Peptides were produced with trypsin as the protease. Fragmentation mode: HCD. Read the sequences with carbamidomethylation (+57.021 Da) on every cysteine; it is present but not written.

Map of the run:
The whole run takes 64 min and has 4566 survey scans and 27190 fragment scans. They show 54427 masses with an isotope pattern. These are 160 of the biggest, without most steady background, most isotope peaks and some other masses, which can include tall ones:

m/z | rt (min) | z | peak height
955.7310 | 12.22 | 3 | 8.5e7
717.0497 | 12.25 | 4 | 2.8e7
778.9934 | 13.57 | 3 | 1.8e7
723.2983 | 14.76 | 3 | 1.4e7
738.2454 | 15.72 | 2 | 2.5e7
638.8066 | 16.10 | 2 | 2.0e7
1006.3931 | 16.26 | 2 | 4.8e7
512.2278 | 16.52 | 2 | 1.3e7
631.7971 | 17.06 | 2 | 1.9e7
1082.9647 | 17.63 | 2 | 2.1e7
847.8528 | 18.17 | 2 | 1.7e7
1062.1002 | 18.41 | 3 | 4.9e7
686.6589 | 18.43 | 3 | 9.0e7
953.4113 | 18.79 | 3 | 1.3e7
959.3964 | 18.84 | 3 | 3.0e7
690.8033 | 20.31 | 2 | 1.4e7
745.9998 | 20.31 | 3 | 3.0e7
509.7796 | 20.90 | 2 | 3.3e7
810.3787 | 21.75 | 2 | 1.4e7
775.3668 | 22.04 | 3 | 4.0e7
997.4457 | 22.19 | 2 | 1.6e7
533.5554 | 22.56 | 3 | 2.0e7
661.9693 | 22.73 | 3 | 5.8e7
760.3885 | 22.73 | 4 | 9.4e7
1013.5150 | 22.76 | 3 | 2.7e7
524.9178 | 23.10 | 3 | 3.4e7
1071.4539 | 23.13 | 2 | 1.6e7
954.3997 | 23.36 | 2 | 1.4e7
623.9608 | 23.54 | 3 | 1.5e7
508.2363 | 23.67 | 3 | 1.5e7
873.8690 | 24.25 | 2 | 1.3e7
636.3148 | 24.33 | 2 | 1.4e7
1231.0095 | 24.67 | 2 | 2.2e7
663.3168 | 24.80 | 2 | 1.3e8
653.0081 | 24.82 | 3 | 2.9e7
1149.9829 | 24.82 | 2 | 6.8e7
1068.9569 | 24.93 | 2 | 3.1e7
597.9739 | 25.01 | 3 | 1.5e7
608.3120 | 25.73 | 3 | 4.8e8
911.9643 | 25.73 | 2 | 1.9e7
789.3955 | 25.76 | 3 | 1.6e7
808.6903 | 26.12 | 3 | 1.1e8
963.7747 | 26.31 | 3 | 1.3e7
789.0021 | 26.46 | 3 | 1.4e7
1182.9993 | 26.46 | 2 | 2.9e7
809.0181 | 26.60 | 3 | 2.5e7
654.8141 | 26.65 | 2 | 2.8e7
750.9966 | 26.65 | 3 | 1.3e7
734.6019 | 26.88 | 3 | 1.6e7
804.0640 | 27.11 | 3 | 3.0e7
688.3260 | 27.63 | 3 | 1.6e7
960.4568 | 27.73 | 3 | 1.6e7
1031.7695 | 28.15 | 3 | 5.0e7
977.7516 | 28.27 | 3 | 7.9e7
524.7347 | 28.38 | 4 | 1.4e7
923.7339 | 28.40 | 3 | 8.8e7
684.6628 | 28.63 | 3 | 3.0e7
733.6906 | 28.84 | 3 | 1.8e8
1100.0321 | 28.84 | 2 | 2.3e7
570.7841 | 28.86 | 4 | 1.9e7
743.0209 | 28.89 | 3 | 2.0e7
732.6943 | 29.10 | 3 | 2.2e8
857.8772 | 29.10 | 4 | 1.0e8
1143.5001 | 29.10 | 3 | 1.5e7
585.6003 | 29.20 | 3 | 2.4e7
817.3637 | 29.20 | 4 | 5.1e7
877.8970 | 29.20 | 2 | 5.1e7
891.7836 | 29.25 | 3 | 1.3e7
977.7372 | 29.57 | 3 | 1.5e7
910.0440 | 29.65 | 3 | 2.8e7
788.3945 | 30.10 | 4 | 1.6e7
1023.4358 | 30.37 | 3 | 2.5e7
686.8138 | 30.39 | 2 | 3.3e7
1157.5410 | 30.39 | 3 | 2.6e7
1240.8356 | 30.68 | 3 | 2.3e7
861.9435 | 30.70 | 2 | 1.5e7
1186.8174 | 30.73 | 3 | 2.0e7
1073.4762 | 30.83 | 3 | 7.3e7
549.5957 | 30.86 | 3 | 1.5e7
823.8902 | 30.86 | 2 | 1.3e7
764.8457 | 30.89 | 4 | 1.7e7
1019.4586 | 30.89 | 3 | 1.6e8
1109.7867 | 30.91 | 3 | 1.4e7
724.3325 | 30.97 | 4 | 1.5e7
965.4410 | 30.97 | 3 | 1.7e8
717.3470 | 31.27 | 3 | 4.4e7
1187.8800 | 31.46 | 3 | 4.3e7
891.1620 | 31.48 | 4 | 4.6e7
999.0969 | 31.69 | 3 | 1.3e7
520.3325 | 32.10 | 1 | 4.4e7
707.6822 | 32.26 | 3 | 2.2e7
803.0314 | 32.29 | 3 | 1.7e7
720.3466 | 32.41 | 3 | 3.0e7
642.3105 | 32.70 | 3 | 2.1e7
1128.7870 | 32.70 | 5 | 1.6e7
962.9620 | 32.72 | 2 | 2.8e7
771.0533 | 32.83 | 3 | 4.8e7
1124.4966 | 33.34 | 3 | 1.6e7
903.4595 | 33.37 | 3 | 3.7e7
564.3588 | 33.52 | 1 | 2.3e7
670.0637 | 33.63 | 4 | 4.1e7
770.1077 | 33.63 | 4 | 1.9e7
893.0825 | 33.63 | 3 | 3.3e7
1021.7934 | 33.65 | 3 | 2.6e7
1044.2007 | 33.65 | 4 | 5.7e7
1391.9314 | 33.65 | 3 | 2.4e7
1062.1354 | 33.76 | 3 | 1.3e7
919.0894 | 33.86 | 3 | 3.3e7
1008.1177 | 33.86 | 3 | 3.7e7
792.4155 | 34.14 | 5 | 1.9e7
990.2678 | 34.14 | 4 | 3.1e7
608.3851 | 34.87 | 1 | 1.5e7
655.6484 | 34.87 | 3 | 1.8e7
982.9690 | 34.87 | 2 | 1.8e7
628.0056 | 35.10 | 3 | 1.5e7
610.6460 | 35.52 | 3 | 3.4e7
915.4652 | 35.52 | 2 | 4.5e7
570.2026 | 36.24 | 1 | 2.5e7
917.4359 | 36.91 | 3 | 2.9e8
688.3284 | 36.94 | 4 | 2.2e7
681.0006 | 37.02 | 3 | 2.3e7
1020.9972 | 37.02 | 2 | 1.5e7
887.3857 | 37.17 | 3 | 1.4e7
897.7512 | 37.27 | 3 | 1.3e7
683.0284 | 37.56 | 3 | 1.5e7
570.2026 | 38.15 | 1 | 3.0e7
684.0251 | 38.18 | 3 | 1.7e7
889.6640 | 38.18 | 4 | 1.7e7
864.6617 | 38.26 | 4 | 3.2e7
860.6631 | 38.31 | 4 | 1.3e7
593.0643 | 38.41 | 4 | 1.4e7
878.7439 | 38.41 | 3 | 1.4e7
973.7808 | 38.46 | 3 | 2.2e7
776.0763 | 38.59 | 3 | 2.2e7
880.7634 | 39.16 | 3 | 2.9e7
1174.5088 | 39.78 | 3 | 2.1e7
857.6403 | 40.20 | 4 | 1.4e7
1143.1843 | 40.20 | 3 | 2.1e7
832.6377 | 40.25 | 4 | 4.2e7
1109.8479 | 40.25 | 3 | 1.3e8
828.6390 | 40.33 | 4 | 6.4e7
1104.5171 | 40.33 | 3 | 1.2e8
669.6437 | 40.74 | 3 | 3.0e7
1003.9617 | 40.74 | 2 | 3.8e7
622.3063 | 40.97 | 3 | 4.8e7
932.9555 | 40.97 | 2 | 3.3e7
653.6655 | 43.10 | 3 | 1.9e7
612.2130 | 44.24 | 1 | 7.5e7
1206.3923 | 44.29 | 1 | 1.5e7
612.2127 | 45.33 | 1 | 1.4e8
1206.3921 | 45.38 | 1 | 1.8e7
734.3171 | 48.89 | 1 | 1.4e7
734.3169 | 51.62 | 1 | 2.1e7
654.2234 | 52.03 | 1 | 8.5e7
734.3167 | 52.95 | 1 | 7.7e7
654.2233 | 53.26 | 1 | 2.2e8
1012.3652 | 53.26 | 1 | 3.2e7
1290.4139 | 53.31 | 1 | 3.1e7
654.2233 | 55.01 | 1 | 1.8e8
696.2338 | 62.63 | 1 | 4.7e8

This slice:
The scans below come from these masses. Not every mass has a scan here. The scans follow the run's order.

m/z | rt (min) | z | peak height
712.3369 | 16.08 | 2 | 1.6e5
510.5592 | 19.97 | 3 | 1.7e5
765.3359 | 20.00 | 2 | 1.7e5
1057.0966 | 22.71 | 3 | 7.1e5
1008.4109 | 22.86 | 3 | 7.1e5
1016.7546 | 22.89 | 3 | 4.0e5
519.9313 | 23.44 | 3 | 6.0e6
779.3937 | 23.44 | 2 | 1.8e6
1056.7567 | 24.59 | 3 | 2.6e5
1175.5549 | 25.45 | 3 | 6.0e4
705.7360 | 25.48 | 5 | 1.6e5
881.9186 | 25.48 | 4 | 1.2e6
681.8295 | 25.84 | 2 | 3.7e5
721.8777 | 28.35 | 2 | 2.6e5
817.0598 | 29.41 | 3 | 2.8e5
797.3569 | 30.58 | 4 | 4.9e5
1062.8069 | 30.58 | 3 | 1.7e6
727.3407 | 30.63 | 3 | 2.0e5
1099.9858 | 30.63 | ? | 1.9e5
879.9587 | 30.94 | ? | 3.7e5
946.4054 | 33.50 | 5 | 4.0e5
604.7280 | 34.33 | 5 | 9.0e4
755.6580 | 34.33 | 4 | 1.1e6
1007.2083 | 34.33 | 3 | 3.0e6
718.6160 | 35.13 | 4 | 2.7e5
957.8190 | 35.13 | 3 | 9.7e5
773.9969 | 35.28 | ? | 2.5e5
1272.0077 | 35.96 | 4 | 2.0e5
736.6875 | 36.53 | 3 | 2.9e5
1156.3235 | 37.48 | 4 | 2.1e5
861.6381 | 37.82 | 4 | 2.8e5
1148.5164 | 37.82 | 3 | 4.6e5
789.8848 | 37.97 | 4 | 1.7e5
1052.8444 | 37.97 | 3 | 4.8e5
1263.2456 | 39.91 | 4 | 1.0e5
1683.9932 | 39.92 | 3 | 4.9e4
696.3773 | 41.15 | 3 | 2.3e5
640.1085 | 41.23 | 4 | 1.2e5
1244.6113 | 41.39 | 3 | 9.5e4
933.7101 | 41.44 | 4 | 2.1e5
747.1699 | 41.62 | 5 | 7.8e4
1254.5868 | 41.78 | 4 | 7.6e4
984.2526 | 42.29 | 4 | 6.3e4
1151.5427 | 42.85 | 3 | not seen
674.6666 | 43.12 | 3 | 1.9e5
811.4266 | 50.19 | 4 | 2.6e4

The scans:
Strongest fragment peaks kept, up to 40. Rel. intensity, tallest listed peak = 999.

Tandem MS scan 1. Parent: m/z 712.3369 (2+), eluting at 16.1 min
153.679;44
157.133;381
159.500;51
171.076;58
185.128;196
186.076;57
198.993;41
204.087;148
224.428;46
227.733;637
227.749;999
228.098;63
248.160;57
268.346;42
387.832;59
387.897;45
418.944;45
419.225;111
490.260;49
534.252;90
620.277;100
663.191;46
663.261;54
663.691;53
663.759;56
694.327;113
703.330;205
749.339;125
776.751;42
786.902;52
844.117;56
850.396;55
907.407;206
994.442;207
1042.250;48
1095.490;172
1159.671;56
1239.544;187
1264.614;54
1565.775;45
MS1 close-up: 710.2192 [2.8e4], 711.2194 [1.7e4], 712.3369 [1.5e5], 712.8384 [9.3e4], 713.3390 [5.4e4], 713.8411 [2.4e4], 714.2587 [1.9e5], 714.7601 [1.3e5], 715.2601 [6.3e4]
Annotated peaks: 248.160 y2, 419.225 y4, 534.252 y5, 749.339 y7, 850.396 y8, 907.407 y9, 994.442 y10, 1095.490 y11, 1239.544 y13, 620.277 y13(2+), 185.128 b2, 157.133 a2, 703.330 prec-18(2+)
Top hit: ALGSTSGTSQDGNTK
Reliability: 99%

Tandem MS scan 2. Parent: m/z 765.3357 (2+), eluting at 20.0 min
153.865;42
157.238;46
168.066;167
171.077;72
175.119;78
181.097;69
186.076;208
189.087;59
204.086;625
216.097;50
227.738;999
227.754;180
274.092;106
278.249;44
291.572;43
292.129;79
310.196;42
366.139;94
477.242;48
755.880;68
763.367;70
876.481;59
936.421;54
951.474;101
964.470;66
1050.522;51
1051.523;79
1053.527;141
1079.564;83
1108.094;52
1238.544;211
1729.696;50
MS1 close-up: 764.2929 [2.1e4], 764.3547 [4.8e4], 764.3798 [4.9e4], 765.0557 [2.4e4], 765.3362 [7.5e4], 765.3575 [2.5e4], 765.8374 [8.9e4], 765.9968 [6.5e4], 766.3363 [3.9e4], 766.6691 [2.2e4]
Annotated peaks: 175.119 y1, 477.242 y4, 936.421 y9, 1238.544 y12, 292.129 b2
Top hit: YQSSQGDMGVSQSR
Reliability: 90%

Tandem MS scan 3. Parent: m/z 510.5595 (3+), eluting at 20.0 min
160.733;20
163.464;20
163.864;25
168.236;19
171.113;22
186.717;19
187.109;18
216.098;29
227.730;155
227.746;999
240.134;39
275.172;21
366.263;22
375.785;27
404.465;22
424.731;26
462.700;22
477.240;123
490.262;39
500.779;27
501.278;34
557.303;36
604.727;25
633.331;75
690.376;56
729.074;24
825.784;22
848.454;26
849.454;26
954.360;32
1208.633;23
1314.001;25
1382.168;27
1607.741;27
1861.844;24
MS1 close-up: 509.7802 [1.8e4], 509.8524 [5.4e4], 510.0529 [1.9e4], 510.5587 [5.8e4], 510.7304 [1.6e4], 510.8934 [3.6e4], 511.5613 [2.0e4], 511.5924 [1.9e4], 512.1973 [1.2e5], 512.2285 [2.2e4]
Annotated peaks: 477.240 y4, 633.331 y6, 954.360 b9
Top hit: YQSSQGDMGVSQSR
Reliability: 60%

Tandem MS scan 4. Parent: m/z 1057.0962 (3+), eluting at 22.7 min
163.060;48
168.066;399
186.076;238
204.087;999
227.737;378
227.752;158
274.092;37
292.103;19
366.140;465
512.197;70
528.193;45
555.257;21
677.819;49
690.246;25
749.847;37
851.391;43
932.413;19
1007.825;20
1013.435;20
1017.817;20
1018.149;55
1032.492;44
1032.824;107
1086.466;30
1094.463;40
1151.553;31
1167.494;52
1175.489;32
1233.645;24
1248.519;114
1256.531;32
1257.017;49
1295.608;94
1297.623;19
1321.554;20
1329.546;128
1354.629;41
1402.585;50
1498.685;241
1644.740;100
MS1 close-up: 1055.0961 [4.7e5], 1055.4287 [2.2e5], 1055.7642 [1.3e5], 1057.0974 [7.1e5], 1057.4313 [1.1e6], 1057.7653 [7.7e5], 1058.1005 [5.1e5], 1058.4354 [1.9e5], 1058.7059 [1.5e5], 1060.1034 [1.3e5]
Annotated peaks: no assignments
Top hit: unidentified

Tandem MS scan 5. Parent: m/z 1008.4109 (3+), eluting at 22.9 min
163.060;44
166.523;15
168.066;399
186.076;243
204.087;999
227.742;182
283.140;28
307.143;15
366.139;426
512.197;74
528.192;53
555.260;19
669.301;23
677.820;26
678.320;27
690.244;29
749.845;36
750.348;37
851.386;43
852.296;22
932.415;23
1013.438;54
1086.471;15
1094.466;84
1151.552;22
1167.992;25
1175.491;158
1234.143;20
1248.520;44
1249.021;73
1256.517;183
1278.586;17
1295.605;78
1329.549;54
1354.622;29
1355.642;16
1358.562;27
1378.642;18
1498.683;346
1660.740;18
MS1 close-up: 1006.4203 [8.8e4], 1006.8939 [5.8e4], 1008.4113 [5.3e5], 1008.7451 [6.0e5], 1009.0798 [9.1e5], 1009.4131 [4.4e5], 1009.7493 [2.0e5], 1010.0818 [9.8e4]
Annotated peaks: 307.143 y2, 555.260 y4, 669.301 y5, 1151.552 y10, 750.348 y6-18, 168.066 ox HexNAc-2H2O, 186.076 ox HexNAc-H2O, 204.087 ox HexNAc, 366.139 ox HexHexNAc, 512.197 ox HexHexNAcFuc, 528.192 ox Hex2HexNAc, 749.845 Y1(2+), 851.386 Y2(2+), 932.415 Y3(2+), 1013.438 Y4(2+), 1094.466 Y5(2+), 1295.605 Y0, 1498.683 Y1, 283.140 int(PGQ)
Top hit: GSPGQTVN[Glycan:HexNAc3Hex6Fuc1]FTCK
Reliability: 90%

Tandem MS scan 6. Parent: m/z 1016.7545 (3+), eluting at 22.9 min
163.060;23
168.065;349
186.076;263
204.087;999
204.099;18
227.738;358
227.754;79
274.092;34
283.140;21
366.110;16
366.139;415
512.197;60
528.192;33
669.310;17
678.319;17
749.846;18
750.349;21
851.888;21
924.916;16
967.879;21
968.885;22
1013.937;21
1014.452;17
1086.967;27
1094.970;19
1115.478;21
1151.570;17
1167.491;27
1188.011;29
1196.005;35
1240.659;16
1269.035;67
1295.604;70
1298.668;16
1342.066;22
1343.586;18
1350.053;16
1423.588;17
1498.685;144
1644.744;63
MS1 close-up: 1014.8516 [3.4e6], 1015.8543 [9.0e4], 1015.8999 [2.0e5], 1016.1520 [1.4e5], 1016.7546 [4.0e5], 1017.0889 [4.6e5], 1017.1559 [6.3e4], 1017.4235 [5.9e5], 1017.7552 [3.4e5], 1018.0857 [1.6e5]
Annotated peaks: no assignments
Top hit: not identified

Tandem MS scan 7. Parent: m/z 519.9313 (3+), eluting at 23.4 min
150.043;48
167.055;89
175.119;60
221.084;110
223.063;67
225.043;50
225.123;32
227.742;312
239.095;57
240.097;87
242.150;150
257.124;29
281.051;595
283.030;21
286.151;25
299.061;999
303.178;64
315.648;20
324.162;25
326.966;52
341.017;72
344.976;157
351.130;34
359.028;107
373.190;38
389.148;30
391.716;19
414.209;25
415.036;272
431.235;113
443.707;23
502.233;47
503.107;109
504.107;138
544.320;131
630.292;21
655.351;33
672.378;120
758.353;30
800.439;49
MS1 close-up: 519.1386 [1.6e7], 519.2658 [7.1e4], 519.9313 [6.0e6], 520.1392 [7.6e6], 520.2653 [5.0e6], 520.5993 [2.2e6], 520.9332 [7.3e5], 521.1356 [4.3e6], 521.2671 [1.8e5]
Annotated peaks: 175.119 y1, 303.178 y2, 431.235 y3, 544.320 y4, 672.378 y5, 800.439 y6, 242.150 b2, 373.190 b3, 502.233 b4, 630.292 b5, 758.353 b6, 286.151 y2-17, 414.209 y3-17, 655.351 y5-17, 225.123 b2-17, 389.148 int(QME)
Top hit: LQMEQQQQLQQR
Reliability: 99%

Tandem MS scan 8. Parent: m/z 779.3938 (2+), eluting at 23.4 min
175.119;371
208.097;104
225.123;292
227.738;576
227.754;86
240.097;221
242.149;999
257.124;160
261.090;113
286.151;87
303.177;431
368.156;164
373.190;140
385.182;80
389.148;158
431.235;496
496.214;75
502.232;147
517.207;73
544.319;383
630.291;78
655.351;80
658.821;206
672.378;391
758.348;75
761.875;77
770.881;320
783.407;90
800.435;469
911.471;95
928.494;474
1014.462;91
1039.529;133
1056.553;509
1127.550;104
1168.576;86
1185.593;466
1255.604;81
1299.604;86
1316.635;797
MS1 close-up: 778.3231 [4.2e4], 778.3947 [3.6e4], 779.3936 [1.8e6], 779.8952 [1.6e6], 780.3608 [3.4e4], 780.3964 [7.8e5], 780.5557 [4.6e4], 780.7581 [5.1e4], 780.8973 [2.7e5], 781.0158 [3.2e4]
Same neutral mass as scan 7, at another charge and at about the same time. Recurring here: that scan's b5, b6, y1, y2, y3, y4, y5 and y6.
Annotated peaks: 175.119 y1, 303.177 y2, 431.235 y3, 544.319 y4, 672.378 y5, 800.435 y6, 928.494 y7, 1056.553 y8, 1185.593 y9, 1316.635 y10, 658.821 y10(2+), 242.149 b2, 373.190 b3, 502.232 b4, 630.291 b5, 758.348 b6, 1014.462 b8, 1127.550 b9, 1255.604 b10, 286.151 y2-17, 655.351 y5-17, 783.407 y6-17, 911.471 y7-17, 1039.529 y8-17, 1168.576 y9-17, 1299.604 y10-17, 225.123 b2-17, 770.881 prec-17(2+), 257.124 int(QQ), 261.090 int(ME), 385.182 int(QQQ), 389.148 int(QME), 517.207 int(QMEQ)
Top hit: LQMEQQQQLQQR
Reliability: 99%

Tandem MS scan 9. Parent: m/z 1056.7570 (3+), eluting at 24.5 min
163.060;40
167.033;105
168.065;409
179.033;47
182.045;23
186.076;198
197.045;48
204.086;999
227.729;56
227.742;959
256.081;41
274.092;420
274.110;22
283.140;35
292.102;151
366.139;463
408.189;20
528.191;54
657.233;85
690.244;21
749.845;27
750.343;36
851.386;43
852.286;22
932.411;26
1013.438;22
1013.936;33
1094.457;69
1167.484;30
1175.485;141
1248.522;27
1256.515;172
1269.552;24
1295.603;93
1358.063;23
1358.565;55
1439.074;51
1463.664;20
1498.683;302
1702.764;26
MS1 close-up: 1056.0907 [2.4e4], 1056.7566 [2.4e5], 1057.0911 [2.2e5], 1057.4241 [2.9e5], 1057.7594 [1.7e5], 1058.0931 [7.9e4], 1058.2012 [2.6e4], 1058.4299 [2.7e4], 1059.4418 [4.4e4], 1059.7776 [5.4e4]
Annotated peaks: no assignments
Top hit: unknown

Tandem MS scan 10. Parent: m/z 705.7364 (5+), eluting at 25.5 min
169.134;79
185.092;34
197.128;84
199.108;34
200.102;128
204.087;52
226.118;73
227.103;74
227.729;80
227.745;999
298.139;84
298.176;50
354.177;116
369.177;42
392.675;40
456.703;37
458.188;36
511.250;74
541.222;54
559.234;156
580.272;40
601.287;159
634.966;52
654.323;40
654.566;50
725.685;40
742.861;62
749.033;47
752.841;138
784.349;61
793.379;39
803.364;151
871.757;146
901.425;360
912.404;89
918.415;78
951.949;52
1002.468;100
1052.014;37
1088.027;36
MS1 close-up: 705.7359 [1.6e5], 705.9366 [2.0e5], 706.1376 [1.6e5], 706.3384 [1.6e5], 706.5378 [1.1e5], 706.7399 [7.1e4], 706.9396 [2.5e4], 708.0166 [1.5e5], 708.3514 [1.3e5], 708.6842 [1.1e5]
Annotated peaks: 918.415 y8, 752.841 y14(2+), 803.364 y15(2+), 901.425 y17(2+), 601.287 y17(3+), 951.949 y18(2+), 634.966 y18(3+), 1002.468 y19(2+), 1052.014 y20(2+), 749.033 y22(3+), 871.757 y26(3+), 200.102 b2, 458.188 b4, 559.234 b5, 784.349 b7, 912.404 b8, 541.222 b5-18, 169.134 int(PV-28), 197.128 int(PV), 199.108 int(TP), 226.118 int(PQ), 227.103 int(PE), 298.139 int(PEA), 298.176 int(TPV), 354.177 int(PQQ), 369.177 int(PEAA), 511.250 int(PEAAAA), 580.272 int(PQQPE)
Top hit: AQEETPQQPEAAAAVTTPVTPAGHSHPETNSNEK
Reliability: 90%

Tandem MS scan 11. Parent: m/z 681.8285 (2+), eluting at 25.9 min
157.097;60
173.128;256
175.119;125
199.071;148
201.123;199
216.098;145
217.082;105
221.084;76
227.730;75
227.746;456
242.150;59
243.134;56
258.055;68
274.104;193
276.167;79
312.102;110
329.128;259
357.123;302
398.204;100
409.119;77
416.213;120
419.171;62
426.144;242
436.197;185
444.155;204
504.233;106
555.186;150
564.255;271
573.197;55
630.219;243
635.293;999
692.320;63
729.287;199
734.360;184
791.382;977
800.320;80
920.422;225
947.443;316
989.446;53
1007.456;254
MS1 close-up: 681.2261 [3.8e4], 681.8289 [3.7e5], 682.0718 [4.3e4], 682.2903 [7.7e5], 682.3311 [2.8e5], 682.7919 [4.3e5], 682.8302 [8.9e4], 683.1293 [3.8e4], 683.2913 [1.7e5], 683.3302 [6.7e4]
Annotated peaks: 635.293 y7, 692.320 y8, 947.443 y11, 201.123 b2, 416.213 b4, 242.150 y2-18, 243.134 y2-17, 398.204 b4-18, 173.128 a2, 216.098 int(SAG)
Top hit: SLSQPSAGSSGGSQL
Reliability: 90%

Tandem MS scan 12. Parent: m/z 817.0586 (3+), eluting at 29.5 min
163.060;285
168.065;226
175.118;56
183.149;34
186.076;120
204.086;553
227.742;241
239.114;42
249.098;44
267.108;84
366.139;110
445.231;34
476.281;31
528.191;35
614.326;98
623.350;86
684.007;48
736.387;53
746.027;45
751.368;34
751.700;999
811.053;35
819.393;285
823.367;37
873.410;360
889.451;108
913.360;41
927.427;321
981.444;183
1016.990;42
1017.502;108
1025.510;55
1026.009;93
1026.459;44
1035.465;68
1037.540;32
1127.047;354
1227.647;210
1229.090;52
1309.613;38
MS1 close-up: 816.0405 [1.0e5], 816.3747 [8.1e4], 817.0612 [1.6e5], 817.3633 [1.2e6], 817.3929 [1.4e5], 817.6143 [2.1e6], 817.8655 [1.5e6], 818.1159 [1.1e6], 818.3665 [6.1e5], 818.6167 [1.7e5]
Annotated peaks: 736.387 y7, 1037.540 y10, 811.053 prec-18(3+)
Top hit: DSLNHLCAASANSATSISSSSQLK
Reliability: 60%

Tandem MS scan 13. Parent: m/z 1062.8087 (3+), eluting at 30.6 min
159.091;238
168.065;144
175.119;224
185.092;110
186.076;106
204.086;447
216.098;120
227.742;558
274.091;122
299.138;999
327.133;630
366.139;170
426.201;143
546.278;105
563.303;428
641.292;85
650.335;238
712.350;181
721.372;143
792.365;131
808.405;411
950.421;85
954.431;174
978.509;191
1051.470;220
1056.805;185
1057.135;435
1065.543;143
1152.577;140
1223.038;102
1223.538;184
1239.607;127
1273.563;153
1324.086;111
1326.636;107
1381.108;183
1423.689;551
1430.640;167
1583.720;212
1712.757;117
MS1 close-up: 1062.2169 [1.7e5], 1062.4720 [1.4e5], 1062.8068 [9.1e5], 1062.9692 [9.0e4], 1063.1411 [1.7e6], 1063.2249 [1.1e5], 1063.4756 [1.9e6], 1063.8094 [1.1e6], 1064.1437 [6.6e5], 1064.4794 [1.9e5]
Annotated peaks: 175.119 y1, 563.303 y5, 650.335 y6, 721.372 y7, 808.405 y8, 978.509 y10, 1065.543 y11, 1152.577 y12, 1239.607 y13, 1326.636 y14, 1423.689 y15, 712.350 y15(2+), 1583.720 y16, 792.365 y16(2+), 1712.757 y17, 1223.038 y23(2+), 1273.563 y24(2+), 1324.086 y25(2+), 1381.108 y26(2+), 1430.640 y27(2+), 327.133 b2, 426.201 b3, 641.292 b5, 546.278 y5-17, 299.138 a2, 1056.805 prec-18(3+), 1057.135 prec-17(3+), 185.092 int(PS), 216.098 int(NT), 159.091 immonium W, 1223.538 y23(2+) M+1
Top hit: YYVNTTTNETTWECPSSSSGISASPGPHR
Reliability: 99%

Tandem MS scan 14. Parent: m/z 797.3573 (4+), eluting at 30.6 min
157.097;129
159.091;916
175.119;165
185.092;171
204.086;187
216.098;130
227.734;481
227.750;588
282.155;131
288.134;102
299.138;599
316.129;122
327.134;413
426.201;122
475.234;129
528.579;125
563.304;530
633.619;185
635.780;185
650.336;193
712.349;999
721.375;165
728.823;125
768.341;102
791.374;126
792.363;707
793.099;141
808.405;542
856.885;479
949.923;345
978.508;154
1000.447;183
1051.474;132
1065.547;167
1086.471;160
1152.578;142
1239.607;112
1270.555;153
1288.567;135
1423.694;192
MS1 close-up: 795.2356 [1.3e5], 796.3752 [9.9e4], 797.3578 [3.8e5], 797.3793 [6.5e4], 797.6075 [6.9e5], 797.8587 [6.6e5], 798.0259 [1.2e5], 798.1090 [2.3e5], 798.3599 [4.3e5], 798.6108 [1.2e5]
The same neutral mass as scan 13, at another charge and at about the same time. The peaks in common include scan 13's y8, y10, y11, y12, y13, y15, y15(2+) and y16(2+).
Annotated peaks: 175.119 y1, 563.304 y5, 282.155 y5(2+), 650.336 y6, 721.375 y7, 808.405 y8, 978.508 y10, 1065.547 y11, 1152.578 y12, 1239.607 y13, 1423.694 y15, 712.349 y15(2+), 475.234 y15(3+), 792.363 y16(2+), 528.579 y16(3+), 856.885 y17(2+), 949.923 y18(2+), 633.619 y18(3+), 1000.447 y19(2+), 327.134 b2, 426.201 b3, 1086.471 b9, 1288.567 b11, 791.374 y8-17, 1270.555 b11-18, 299.138 a2, 793.099 prec-17(4+), 157.097 int(PS-28), 185.092 int(PS), 216.098 int(NT), 288.134 int(TW), 316.129 int(WE), 159.091 immonium W
Top hit: YYVNTTTNETTWECPSSSSGISASPGPHR
Reliability: 99%

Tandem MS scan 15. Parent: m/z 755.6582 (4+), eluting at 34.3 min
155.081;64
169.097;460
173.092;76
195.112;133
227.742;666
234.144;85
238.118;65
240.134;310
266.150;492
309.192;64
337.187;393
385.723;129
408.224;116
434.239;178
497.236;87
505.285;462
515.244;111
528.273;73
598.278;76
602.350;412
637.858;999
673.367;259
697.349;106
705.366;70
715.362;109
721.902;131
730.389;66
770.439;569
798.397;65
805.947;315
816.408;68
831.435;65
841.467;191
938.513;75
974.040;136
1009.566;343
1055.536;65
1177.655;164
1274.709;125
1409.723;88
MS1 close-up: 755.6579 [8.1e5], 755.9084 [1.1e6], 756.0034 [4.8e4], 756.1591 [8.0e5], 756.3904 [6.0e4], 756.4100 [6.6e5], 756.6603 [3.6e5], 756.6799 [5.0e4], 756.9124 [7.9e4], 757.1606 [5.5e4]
Annotated peaks: 234.144 y2, 602.350 y6, 770.439 y8, 385.723 y8(2+), 841.467 y9, 1009.566 y11, 505.285 y11(2+), 1177.655 y13, 1274.709 y14, 637.858 y14(2+), 721.902 y16(2+), 805.947 y18(2+), 974.040 y22(2+), 515.244 b6, 715.362 b8, 816.408 b9, 1409.723 b16, 497.236 b6-18, 598.278 b7-18, 697.349 b8-18, 798.397 b9-18, 1055.536 b12-18, 173.092 a2, 155.081 int(GP), 169.097 int(PA), 195.112 int(PP), 240.134 int(PAA), 266.150 int(PPA), 337.187 int(PPAA), 408.224 int(PAAPA), 434.239 int(PPAAP)
Top hit: EAASGVTVTVTGPPAAPAPAPPAPAAPAPGTLSK
Reliability: 90%

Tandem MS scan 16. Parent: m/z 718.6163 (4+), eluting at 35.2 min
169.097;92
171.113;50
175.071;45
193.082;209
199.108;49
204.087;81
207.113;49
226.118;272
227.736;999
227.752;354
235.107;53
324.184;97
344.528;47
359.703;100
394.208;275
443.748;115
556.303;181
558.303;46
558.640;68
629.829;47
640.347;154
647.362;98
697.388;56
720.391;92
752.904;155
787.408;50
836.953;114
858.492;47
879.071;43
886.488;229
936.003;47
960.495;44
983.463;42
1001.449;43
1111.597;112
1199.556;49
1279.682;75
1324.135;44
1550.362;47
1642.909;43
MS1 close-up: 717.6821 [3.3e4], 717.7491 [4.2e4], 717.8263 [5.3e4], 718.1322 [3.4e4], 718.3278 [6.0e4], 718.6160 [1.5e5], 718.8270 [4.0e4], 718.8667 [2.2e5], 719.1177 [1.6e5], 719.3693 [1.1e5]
Annotated peaks: 193.082 y2, 1001.449 y10, 1199.556 y12, 647.362 b6, 324.184 b6(2+), 359.703 b7(2+), 886.488 b9, 443.748 b9(2+), 1111.597 b11, 556.303 b11(2+), 1279.682 b13, 640.347 b13(2+), 752.904 b15(2+), 836.953 b17(2+), 936.003 b19(2+), 175.071 y2-18, 858.492 a9, 394.208 int(PPAQ)
Top hit: RPPPAQAPAPQPAPQPAPTPSVGSSFFSS
Reliability: 90%

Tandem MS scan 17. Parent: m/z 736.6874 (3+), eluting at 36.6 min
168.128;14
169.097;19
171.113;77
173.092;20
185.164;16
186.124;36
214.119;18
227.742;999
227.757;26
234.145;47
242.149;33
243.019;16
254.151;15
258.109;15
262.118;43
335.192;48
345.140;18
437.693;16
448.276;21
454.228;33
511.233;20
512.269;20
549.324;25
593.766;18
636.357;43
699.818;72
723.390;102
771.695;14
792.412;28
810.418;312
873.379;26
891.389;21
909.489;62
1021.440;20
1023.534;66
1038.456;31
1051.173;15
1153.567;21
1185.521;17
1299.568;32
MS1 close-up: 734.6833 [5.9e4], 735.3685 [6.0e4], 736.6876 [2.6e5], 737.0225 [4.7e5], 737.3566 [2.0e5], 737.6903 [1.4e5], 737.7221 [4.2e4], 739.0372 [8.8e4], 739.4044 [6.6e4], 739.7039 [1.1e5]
Annotated peaks: 234.145 y2, 335.192 y3, 448.276 y4, 549.324 y5, 636.357 y6, 723.390 y7, 810.418 y8, 909.489 y9, 1023.534 y10, 512.269 y10(2+), 171.113 b2, 242.149 b3, 891.389 b9, 1038.456 b10, 1185.521 b11, 1299.568 b12, 792.412 y8-18, 1153.567 y11-17, 454.228 b5-18, 873.379 b9-18, 173.092 int(AT), 186.124 int(NV-28), 214.119 int(NV), 262.118 int(FN)
Top hit: AVATECGTTFFNVSSSTLTSK
Reliability: 99%

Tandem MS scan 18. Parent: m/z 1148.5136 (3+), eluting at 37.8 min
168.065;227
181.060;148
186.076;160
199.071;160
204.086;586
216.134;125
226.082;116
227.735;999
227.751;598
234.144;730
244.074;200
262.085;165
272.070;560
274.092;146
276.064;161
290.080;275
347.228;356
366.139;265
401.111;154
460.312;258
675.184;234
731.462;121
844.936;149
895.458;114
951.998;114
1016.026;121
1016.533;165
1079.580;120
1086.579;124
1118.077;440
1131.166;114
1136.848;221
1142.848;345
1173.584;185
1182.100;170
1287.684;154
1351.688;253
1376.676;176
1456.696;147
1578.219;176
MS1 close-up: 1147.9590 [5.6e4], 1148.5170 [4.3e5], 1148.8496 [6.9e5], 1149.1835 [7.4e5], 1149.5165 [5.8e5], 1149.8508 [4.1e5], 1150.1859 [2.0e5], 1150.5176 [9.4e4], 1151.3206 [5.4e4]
Annotated peaks: 234.144 y2, 347.228 y3, 460.312 y4, 731.462 y7, 1079.580 y11, 1351.688 y15, 844.936 y18(2+), 895.458 y19(2+), 951.998 y20(2+), 1016.026 y21(2+), 1118.077 y23(2+), 1182.100 y24(2+), 290.080 b2, 216.134 y2-18, 1287.684 y15-64, 1173.584 y24-17(2+), 272.070 b2-18, 401.111 b3-18, 675.184 b5-18, 262.085 a2, 1142.848 prec-17(3+), 276.064 int(CD), 1016.533 y21(2+) M+1
Top hit: ECENCDCLQGFQLTHSLGGGTGSGM[Oxidation]GTLLISK
Reliability: 90%

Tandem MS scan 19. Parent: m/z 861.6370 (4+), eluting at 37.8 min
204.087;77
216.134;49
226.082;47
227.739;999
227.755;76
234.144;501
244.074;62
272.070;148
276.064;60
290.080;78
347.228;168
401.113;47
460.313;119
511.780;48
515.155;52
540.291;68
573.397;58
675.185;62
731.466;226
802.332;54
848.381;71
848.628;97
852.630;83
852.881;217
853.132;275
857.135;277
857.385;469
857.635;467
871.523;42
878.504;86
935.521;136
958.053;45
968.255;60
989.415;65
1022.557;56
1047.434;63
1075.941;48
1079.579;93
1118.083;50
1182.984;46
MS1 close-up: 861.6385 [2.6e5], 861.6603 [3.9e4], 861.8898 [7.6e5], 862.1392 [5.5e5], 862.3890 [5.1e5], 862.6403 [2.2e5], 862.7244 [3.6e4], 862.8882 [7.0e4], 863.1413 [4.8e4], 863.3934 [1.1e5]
The same neutral mass as scan 18, in a different charge state and at about the same time. Recurring here: that scan's b2, y2, y3, y4, y7, y11 and y23(2+).
Annotated peaks: 234.144 y2, 347.228 y3, 460.313 y4, 573.397 y5, 731.466 y7, 878.504 y8, 935.521 y9, 1022.557 y10, 511.780 y10(2+), 1079.579 y11, 540.291 y11(2+), 1118.083 y23(2+), 290.080 b2, 968.255 b7, 1182.984 b21(2+), 216.134 y2-18, 871.523 y9-64, 272.070 b2-18, 401.113 b3-18, 515.155 b4-18, 675.185 b5-18, 857.135 prec-18(4+), 857.385 prec-17(4+), 276.064 int(CD), 857.635 prec-17(4+) M+1
Top hit: ECENCDCLQGFQLTHSLGGGTGSGM[Oxidation]GTLLISK
Reliability: 90%

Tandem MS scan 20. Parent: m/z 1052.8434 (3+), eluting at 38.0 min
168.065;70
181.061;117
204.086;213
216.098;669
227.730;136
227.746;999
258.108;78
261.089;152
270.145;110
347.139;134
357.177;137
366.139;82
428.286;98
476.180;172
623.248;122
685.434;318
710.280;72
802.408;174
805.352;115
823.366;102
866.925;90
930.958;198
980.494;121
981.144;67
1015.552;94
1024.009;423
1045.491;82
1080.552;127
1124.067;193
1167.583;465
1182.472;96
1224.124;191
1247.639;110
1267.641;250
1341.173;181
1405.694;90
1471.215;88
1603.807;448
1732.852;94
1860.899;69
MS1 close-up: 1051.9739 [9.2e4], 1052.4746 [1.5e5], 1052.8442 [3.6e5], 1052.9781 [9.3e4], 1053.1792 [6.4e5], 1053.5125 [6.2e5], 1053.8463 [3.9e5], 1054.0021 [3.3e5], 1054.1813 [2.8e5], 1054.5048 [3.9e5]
Annotated peaks: 428.286 y4, 685.434 y6, 1015.552 y9, 1247.639 y11, 1603.807 y15, 802.408 y15(2+), 1732.852 y16, 866.925 y16(2+), 1860.899 y17, 930.958 y17(2+), 980.494 y18(2+), 1024.009 y19(2+), 1080.552 y20(2+), 1124.067 y21(2+), 1167.583 y22(2+), 1224.124 y23(2+), 1267.641 y24(2+), 1341.173 y25(2+), 1405.694 y26(2+), 1471.215 y27(2+), 981.144 y27(3+), 216.098 b2, 347.139 b3, 476.180 b4, 623.248 b5, 710.280 b6, 823.366 b7, 805.352 b7-18, 258.108 int(QE), 261.089 int(ME), 357.177 int(VQE)
Top hit: SQMEFSISSLSVQEPSTATMTNDTRPLAK
Reliability: 99%

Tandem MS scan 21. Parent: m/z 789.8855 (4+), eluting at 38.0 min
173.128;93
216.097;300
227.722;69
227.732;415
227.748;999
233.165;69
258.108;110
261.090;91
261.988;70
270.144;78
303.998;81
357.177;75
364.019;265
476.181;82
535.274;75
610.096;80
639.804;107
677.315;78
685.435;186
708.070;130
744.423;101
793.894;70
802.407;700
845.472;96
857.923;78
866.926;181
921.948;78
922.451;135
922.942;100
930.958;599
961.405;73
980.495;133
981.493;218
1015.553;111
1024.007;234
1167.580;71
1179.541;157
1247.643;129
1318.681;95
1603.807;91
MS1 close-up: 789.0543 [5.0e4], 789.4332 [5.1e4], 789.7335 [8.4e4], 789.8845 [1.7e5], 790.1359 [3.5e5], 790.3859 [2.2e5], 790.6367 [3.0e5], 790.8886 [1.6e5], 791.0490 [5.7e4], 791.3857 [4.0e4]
Same neutral mass as scan 20, in a different charge state and at about the same time. The peaks in common include scan 20's y11, y15, y15(2+), y16(2+), y17(2+), y18(2+), y19(2+) and y22(2+).
Annotated peaks: 685.435 y6, 1015.553 y9, 1247.643 y11, 1318.681 y12, 1603.807 y15, 802.407 y15(2+), 535.274 y15(3+), 866.926 y16(2+), 930.958 y17(2+), 980.495 y18(2+), 1024.007 y19(2+), 1167.580 y22(2+), 216.097 b2, 476.181 b4, 793.894 y15-17(2+), 857.923 y16-18(2+), 921.948 y17-18(2+), 922.451 y17-17(2+), 1179.541 b11-18, 258.108 int(QE), 261.090 int(ME), 357.177 int(VQE)
Top hit: SQMEFSISSLSVQEPSTATMTNDTRPLAK
Reliability: 90%

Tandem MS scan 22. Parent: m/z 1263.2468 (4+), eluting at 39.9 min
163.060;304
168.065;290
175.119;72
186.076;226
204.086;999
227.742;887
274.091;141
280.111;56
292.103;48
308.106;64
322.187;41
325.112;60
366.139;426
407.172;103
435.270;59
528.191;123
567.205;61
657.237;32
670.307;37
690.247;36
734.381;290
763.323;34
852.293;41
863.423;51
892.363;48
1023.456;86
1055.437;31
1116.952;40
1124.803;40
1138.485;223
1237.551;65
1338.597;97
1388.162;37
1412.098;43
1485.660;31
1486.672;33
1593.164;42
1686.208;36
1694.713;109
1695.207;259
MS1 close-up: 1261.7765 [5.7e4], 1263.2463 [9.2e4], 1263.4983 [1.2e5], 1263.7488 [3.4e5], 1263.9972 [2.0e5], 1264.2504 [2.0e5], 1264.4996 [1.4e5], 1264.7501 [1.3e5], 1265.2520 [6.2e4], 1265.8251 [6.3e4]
Annotated peaks: 175.119 y1, 322.187 y2, 435.270 y3, 734.381 y6, 863.423 y7, 1023.456 y8, 1138.485 y9, 1237.551 y10, 1338.597 y11, 1485.660 y12, 308.106 b2, 407.172 b3, 567.205 b4, 763.323 b6, 892.363 b7, 1055.437 b8, 280.111 a2, 168.065 ox HexNAc-2H2O, 186.076 ox HexNAc-H2O, 204.086 ox HexNAc, 366.139 ox HexHexNAc, 528.191 ox Hex2HexNAc, 1593.164 Y0(2+), 1694.713 Y1(2+), 1486.672 y12 M+1, 1695.207 Y1(2+) M+1
Top hit: CFVCPVEYNNDTNSFTVDCEPSDLFR plus an N-glycan near 1865 Da; its composition is open
Reliability: 90%

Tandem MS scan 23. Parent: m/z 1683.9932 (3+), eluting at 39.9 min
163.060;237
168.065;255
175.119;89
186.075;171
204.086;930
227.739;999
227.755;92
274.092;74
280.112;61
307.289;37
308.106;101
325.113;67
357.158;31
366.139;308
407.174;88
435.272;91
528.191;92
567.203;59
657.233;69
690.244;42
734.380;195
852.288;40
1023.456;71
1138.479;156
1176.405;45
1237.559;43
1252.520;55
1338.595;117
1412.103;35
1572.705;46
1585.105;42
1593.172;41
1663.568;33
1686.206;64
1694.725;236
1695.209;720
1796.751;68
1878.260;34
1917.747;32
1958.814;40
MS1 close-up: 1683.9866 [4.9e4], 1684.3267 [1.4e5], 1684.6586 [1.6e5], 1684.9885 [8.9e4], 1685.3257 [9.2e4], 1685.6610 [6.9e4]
Annotated peaks: 175.119 y1, 435.272 y3, 734.380 y6, 1023.456 y8, 1138.479 y9, 1237.559 y10, 1338.595 y11, 1572.705 y13, 308.106 b2, 407.174 b3, 567.203 b4, 1252.520 y21-18(2+), 280.112 a2, 168.065 ox HexNAc-2H2O, 186.075 ox HexNAc-H2O, 204.086 ox HexNAc, 366.139 ox HexHexNAc, 528.191 ox Hex2HexNAc, 1593.172 Y0(2+), 1694.725 Y1(2+), 357.158 int(VCP)
Top hit: CFVCPVEYNN[Glycan:HexNAc2Hex9]DTNSFTVDCEPSDLFR
Reliability: 90%

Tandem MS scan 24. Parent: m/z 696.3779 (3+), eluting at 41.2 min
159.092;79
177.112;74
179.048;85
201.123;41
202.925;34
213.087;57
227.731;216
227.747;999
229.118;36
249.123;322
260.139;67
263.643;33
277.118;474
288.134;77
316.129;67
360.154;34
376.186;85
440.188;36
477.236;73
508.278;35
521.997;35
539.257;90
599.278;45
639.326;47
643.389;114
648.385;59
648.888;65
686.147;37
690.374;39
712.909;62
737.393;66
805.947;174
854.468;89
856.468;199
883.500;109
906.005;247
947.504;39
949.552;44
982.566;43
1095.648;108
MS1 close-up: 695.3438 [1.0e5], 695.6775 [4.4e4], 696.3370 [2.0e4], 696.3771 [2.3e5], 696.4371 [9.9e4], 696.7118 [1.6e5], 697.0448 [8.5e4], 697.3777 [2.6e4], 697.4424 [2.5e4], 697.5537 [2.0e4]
Annotated peaks: 883.500 y9, 982.566 y10, 1095.648 y11, 648.385 y13(2+), 712.909 y14(2+), 805.947 y15(2+), 856.468 y16(2+), 906.005 y17(2+), 277.118 b2, 376.186 b3, 477.236 b4, 249.123 a2, 690.374 prec-18(3+), 201.123 int(VT), 229.118 int(EV), 260.139 int(TW-28), 288.134 int(TW), 316.129 int(WE), 159.092 immonium W, 648.888 y13(2+) M+1
Top hit: FEVTWETVLVSSHGAVVVK
Reliability: 90%

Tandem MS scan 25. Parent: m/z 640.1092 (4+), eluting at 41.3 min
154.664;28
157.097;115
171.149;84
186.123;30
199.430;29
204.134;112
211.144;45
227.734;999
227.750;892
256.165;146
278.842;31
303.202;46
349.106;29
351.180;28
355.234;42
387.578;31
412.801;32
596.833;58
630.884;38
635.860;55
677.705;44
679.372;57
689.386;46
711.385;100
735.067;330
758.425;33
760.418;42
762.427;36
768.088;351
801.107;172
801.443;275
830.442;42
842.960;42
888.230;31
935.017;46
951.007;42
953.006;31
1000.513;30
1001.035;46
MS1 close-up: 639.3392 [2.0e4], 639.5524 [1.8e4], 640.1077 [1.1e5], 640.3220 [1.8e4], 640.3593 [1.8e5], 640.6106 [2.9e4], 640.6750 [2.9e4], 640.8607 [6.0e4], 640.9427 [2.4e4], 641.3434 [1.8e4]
Annotated peaks: 204.134 y2, 303.202 y3, 689.386 y7, 760.418 y8, 677.705 y20(3+), 711.385 y21(3+), 735.067 y22(3+), 768.088 y23(3+), 801.107 y24(3+), 157.097 b2, 256.165 b3, 355.234 b4, 842.960 b17(2+), 935.017 b19(2+), 186.123 y2-18, 801.443 y24(3+) M+1
Top hit: GVVVATGDRTVMGRIATLASGLEVGK
Reliability: 90%

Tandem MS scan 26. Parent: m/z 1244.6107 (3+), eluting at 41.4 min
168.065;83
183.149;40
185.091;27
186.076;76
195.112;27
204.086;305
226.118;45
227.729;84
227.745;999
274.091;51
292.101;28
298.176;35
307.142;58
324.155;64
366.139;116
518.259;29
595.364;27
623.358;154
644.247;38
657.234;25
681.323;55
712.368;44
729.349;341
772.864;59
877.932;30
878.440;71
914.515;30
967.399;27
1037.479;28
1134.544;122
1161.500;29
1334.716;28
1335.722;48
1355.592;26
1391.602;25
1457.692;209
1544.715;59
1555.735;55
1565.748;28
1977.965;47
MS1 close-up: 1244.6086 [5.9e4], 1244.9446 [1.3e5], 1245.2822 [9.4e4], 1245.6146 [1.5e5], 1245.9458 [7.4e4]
Annotated peaks: 307.142 y2, 681.323 y6, 1134.544 y10, 1457.692 y13, 729.349 y13(2+), 1544.715 y14, 772.864 y14(2+), 877.932 y16(2+), 623.358 b6, 914.515 b9, 1334.716 b13, 1977.965 b19, 595.364 a6, 298.176 int(PIS), 324.155 int(PPE), 518.259 int(PPPPE), 644.247 int(PQSSED)
Top hit: APMPLLPPPPPPEPQSSEDPISPPEPQDLSSSICK
Reliability: 90%

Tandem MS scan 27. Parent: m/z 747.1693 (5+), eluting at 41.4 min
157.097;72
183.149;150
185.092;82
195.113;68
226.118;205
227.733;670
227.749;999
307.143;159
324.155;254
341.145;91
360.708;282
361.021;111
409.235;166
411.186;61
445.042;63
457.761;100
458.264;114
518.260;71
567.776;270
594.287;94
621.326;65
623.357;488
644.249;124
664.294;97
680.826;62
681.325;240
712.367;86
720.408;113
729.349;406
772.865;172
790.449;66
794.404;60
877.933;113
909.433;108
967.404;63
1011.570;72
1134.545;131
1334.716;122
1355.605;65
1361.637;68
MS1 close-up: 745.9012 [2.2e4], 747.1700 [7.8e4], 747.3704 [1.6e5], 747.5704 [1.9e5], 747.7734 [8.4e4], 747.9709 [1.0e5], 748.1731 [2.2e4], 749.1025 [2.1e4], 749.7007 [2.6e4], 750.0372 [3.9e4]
The same neutral mass as scan 26, in a different charge state and at about the same time. The peaks in common include scan 26's b6, b13, y2, y6, y10, y13(2+), y14(2+) and y16(2+).
Annotated peaks: 307.143 y2, 594.287 y5, 681.325 y6, 794.404 y7, 909.433 y8, 1134.545 y10, 567.776 y10(2+), 680.826 y12(2+), 729.349 y13(2+), 772.865 y14(2+), 877.933 y16(2+), 623.357 b6, 720.408 b7, 1011.570 b10, 1334.716 b13, 664.294 y6-17, 324.155 int(PPE), 341.145 int(PQD), 411.186 int(SPPE), 518.260 int(PPPPE), 621.326 int(PISPPE), 644.249 int(PQSSED)
Top hit: APMPLLPPPPPPEPQSSEDPISPPEPQDLSSSICK
Reliability: 90%

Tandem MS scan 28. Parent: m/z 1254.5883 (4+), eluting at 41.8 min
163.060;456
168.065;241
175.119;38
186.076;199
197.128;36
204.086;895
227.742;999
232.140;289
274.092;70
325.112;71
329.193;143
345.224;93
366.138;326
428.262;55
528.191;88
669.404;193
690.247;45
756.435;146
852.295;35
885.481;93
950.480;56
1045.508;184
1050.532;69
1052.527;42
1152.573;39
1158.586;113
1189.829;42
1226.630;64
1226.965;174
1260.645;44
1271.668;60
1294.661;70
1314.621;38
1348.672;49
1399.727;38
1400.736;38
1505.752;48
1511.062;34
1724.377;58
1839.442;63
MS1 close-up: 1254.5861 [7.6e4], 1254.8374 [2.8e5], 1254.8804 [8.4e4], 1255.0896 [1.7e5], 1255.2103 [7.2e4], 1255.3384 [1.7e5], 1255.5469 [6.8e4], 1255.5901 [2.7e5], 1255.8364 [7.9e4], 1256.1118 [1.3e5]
Annotated peaks: no assignments
Top hit: unassigned

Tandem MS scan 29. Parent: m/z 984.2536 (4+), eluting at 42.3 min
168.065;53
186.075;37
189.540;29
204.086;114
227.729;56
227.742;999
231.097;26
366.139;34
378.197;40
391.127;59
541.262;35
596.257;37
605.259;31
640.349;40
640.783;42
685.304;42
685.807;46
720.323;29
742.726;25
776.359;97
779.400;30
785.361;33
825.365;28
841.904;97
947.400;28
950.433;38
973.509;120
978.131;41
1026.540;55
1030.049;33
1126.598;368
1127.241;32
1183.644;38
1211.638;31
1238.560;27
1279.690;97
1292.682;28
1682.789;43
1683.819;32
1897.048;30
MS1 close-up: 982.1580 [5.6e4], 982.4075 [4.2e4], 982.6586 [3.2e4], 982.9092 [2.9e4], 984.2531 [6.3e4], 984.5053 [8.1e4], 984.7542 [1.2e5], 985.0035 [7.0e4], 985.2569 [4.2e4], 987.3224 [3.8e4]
Annotated peaks: 378.197 y4, 541.262 y5, 1026.540 y10, 1279.690 y13, 640.349 y13(2+), 1126.598 y22(2+), 231.097 b2, 391.127 b3, 1682.789 b18
Top hit: TECPPPAGASATSAASLIPPPPINTQQPGVATSLLYSGSK
Reliability: 60%

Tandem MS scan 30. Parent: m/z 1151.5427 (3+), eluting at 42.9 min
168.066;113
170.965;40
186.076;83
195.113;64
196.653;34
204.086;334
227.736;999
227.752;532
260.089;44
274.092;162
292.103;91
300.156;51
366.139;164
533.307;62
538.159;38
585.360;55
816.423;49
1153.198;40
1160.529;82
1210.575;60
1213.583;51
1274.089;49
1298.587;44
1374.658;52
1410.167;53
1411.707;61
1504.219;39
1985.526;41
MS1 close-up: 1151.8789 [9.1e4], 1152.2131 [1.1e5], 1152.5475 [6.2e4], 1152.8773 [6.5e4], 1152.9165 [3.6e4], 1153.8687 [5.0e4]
Annotated peaks: 585.360 y5, 816.423 y7, 1213.583 y10, 1160.529 y21(2+), 1274.089 y23(2+), 300.156 b3
Top hit: IADFGMASLQVGDSLLETSCGSPHYACPEVIK
Reliability: 60%

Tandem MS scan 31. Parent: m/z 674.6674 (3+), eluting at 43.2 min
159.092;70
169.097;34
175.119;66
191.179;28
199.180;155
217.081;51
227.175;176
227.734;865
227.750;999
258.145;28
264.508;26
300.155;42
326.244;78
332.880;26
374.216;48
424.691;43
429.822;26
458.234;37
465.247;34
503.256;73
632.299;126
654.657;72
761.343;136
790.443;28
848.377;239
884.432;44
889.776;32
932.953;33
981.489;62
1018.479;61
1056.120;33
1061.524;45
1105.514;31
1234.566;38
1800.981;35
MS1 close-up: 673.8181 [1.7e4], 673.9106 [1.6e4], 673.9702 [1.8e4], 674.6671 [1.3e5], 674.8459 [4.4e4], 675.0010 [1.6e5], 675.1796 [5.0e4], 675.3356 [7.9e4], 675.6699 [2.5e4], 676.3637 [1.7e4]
Annotated peaks: 175.119 y1, 374.216 y3, 503.256 y4, 632.299 y5, 761.343 y6, 848.377 y7, 424.691 y7(2+), 1018.479 y9, 1105.514 y10, 1234.566 y11, 227.175 b2, 326.244 b3, 1061.524 b10, 199.180 a2, 258.145 int(SGL)
Top hit: LIVISMMESGLSEEEAQR
Reliability: 99%

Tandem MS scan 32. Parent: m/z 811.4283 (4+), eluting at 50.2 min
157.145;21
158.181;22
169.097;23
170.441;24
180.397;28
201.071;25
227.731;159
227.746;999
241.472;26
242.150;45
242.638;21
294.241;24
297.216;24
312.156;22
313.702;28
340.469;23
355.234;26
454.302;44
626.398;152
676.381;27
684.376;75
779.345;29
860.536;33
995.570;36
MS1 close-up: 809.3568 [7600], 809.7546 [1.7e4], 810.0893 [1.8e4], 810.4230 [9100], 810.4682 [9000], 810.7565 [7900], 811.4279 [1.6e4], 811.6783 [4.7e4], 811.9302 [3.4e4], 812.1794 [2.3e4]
Annotated peaks: 626.398 y6, 313.702 y6(2+), 684.376 y14(2+), 242.150 b3, 355.234 b4, 454.302 b5, 995.570 b9
Top hit: AAVLVQQWVSYADTELTPAACGATLPALGLR
Reliability: 60%

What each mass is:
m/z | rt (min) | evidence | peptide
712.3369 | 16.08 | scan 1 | ALGSTSGTSQDGNTK
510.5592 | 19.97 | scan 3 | YQSSQGDMGVSQSR (uncertain)
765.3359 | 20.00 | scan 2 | YQSSQGDMGVSQSR
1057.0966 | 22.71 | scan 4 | not assigned
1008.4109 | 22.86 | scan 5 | GSPGQTVN[Glycan:HexNAc3Hex6Fuc1]FTCK
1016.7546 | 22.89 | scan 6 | not assigned
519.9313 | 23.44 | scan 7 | LQMEQQQQLQQR
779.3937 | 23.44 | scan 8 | LQMEQQQQLQQR
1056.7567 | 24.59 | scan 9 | not assigned
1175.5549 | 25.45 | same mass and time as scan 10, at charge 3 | AQEETPQQPEAAAAVTTPVTPAGHSHPETNSNEK
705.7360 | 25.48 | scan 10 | AQEETPQQPEAAAAVTTPVTPAGHSHPETNSNEK
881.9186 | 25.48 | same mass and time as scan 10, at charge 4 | AQEETPQQPEAAAAVTTPVTPAGHSHPETNSNEK
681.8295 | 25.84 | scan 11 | SLSQPSAGSSGGSQL
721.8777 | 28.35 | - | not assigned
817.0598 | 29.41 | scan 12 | DSLNHLCAASANSATSISSSSQLK (uncertain)
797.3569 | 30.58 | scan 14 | YYVNTTTNETTWECPSSSSGISASPGPHR
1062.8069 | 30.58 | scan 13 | YYVNTTTNETTWECPSSSSGISASPGPHR
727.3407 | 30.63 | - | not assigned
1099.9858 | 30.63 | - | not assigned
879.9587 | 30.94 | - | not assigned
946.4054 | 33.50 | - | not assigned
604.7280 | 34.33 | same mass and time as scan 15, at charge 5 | EAASGVTVTVTGPPAAPAPAPPAPAAPAPGTLSK
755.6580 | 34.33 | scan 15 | EAASGVTVTVTGPPAAPAPAPPAPAAPAPGTLSK
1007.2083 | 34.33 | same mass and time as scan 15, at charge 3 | EAASGVTVTVTGPPAAPAPAPPAPAAPAPGTLSK
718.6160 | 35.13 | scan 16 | RPPPAQAPAPQPAPQPAPTPSVGSSFFSS
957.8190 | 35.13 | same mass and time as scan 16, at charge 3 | RPPPAQAPAPQPAPQPAPTPSVGSSFFSS
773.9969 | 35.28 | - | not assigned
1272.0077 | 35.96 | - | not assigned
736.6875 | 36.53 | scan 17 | AVATECGTTFFNVSSSTLTSK
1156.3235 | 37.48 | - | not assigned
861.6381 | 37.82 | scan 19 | ECENCDCLQGFQLTHSLGGGTGSGM[Oxidation]GTLLISK
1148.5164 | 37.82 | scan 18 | ECENCDCLQGFQLTHSLGGGTGSGM[Oxidation]GTLLISK
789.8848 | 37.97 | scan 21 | SQMEFSISSLSVQEPSTATMTNDTRPLAK
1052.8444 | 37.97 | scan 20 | SQMEFSISSLSVQEPSTATMTNDTRPLAK
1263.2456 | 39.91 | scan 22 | CFVCPVEYNNDTNSFTVDCEPSDLFR plus an N-glycan near 1865 Da; its composition is open
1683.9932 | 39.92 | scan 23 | CFVCPVEYNN[Glycan:HexNAc2Hex9]DTNSFTVDCEPSDLFR
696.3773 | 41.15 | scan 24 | FEVTWETVLVSSHGAVVVK
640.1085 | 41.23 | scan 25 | GVVVATGDRTVMGRIATLASGLEVGK
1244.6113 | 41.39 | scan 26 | APMPLLPPPPPPEPQSSEDPISPPEPQDLSSSICK
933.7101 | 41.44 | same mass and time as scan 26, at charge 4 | APMPLLPPPPPPEPQSSEDPISPPEPQDLSSSICK
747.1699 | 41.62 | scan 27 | APMPLLPPPPPPEPQSSEDPISPPEPQDLSSSICK
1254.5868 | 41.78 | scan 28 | not assigned
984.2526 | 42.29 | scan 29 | TECPPPAGASATSAASLIPPPPINTQQPGVATSLLYSGSK (uncertain)
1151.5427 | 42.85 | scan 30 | IADFGMASLQVGDSLLETSCGSPHYACPEVIK (uncertain)
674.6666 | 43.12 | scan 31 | LIVISMMESGLSEEEAQR
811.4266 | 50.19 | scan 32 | AAVLVQQWVSYADTELTPAACGATLPALGLR (uncertain)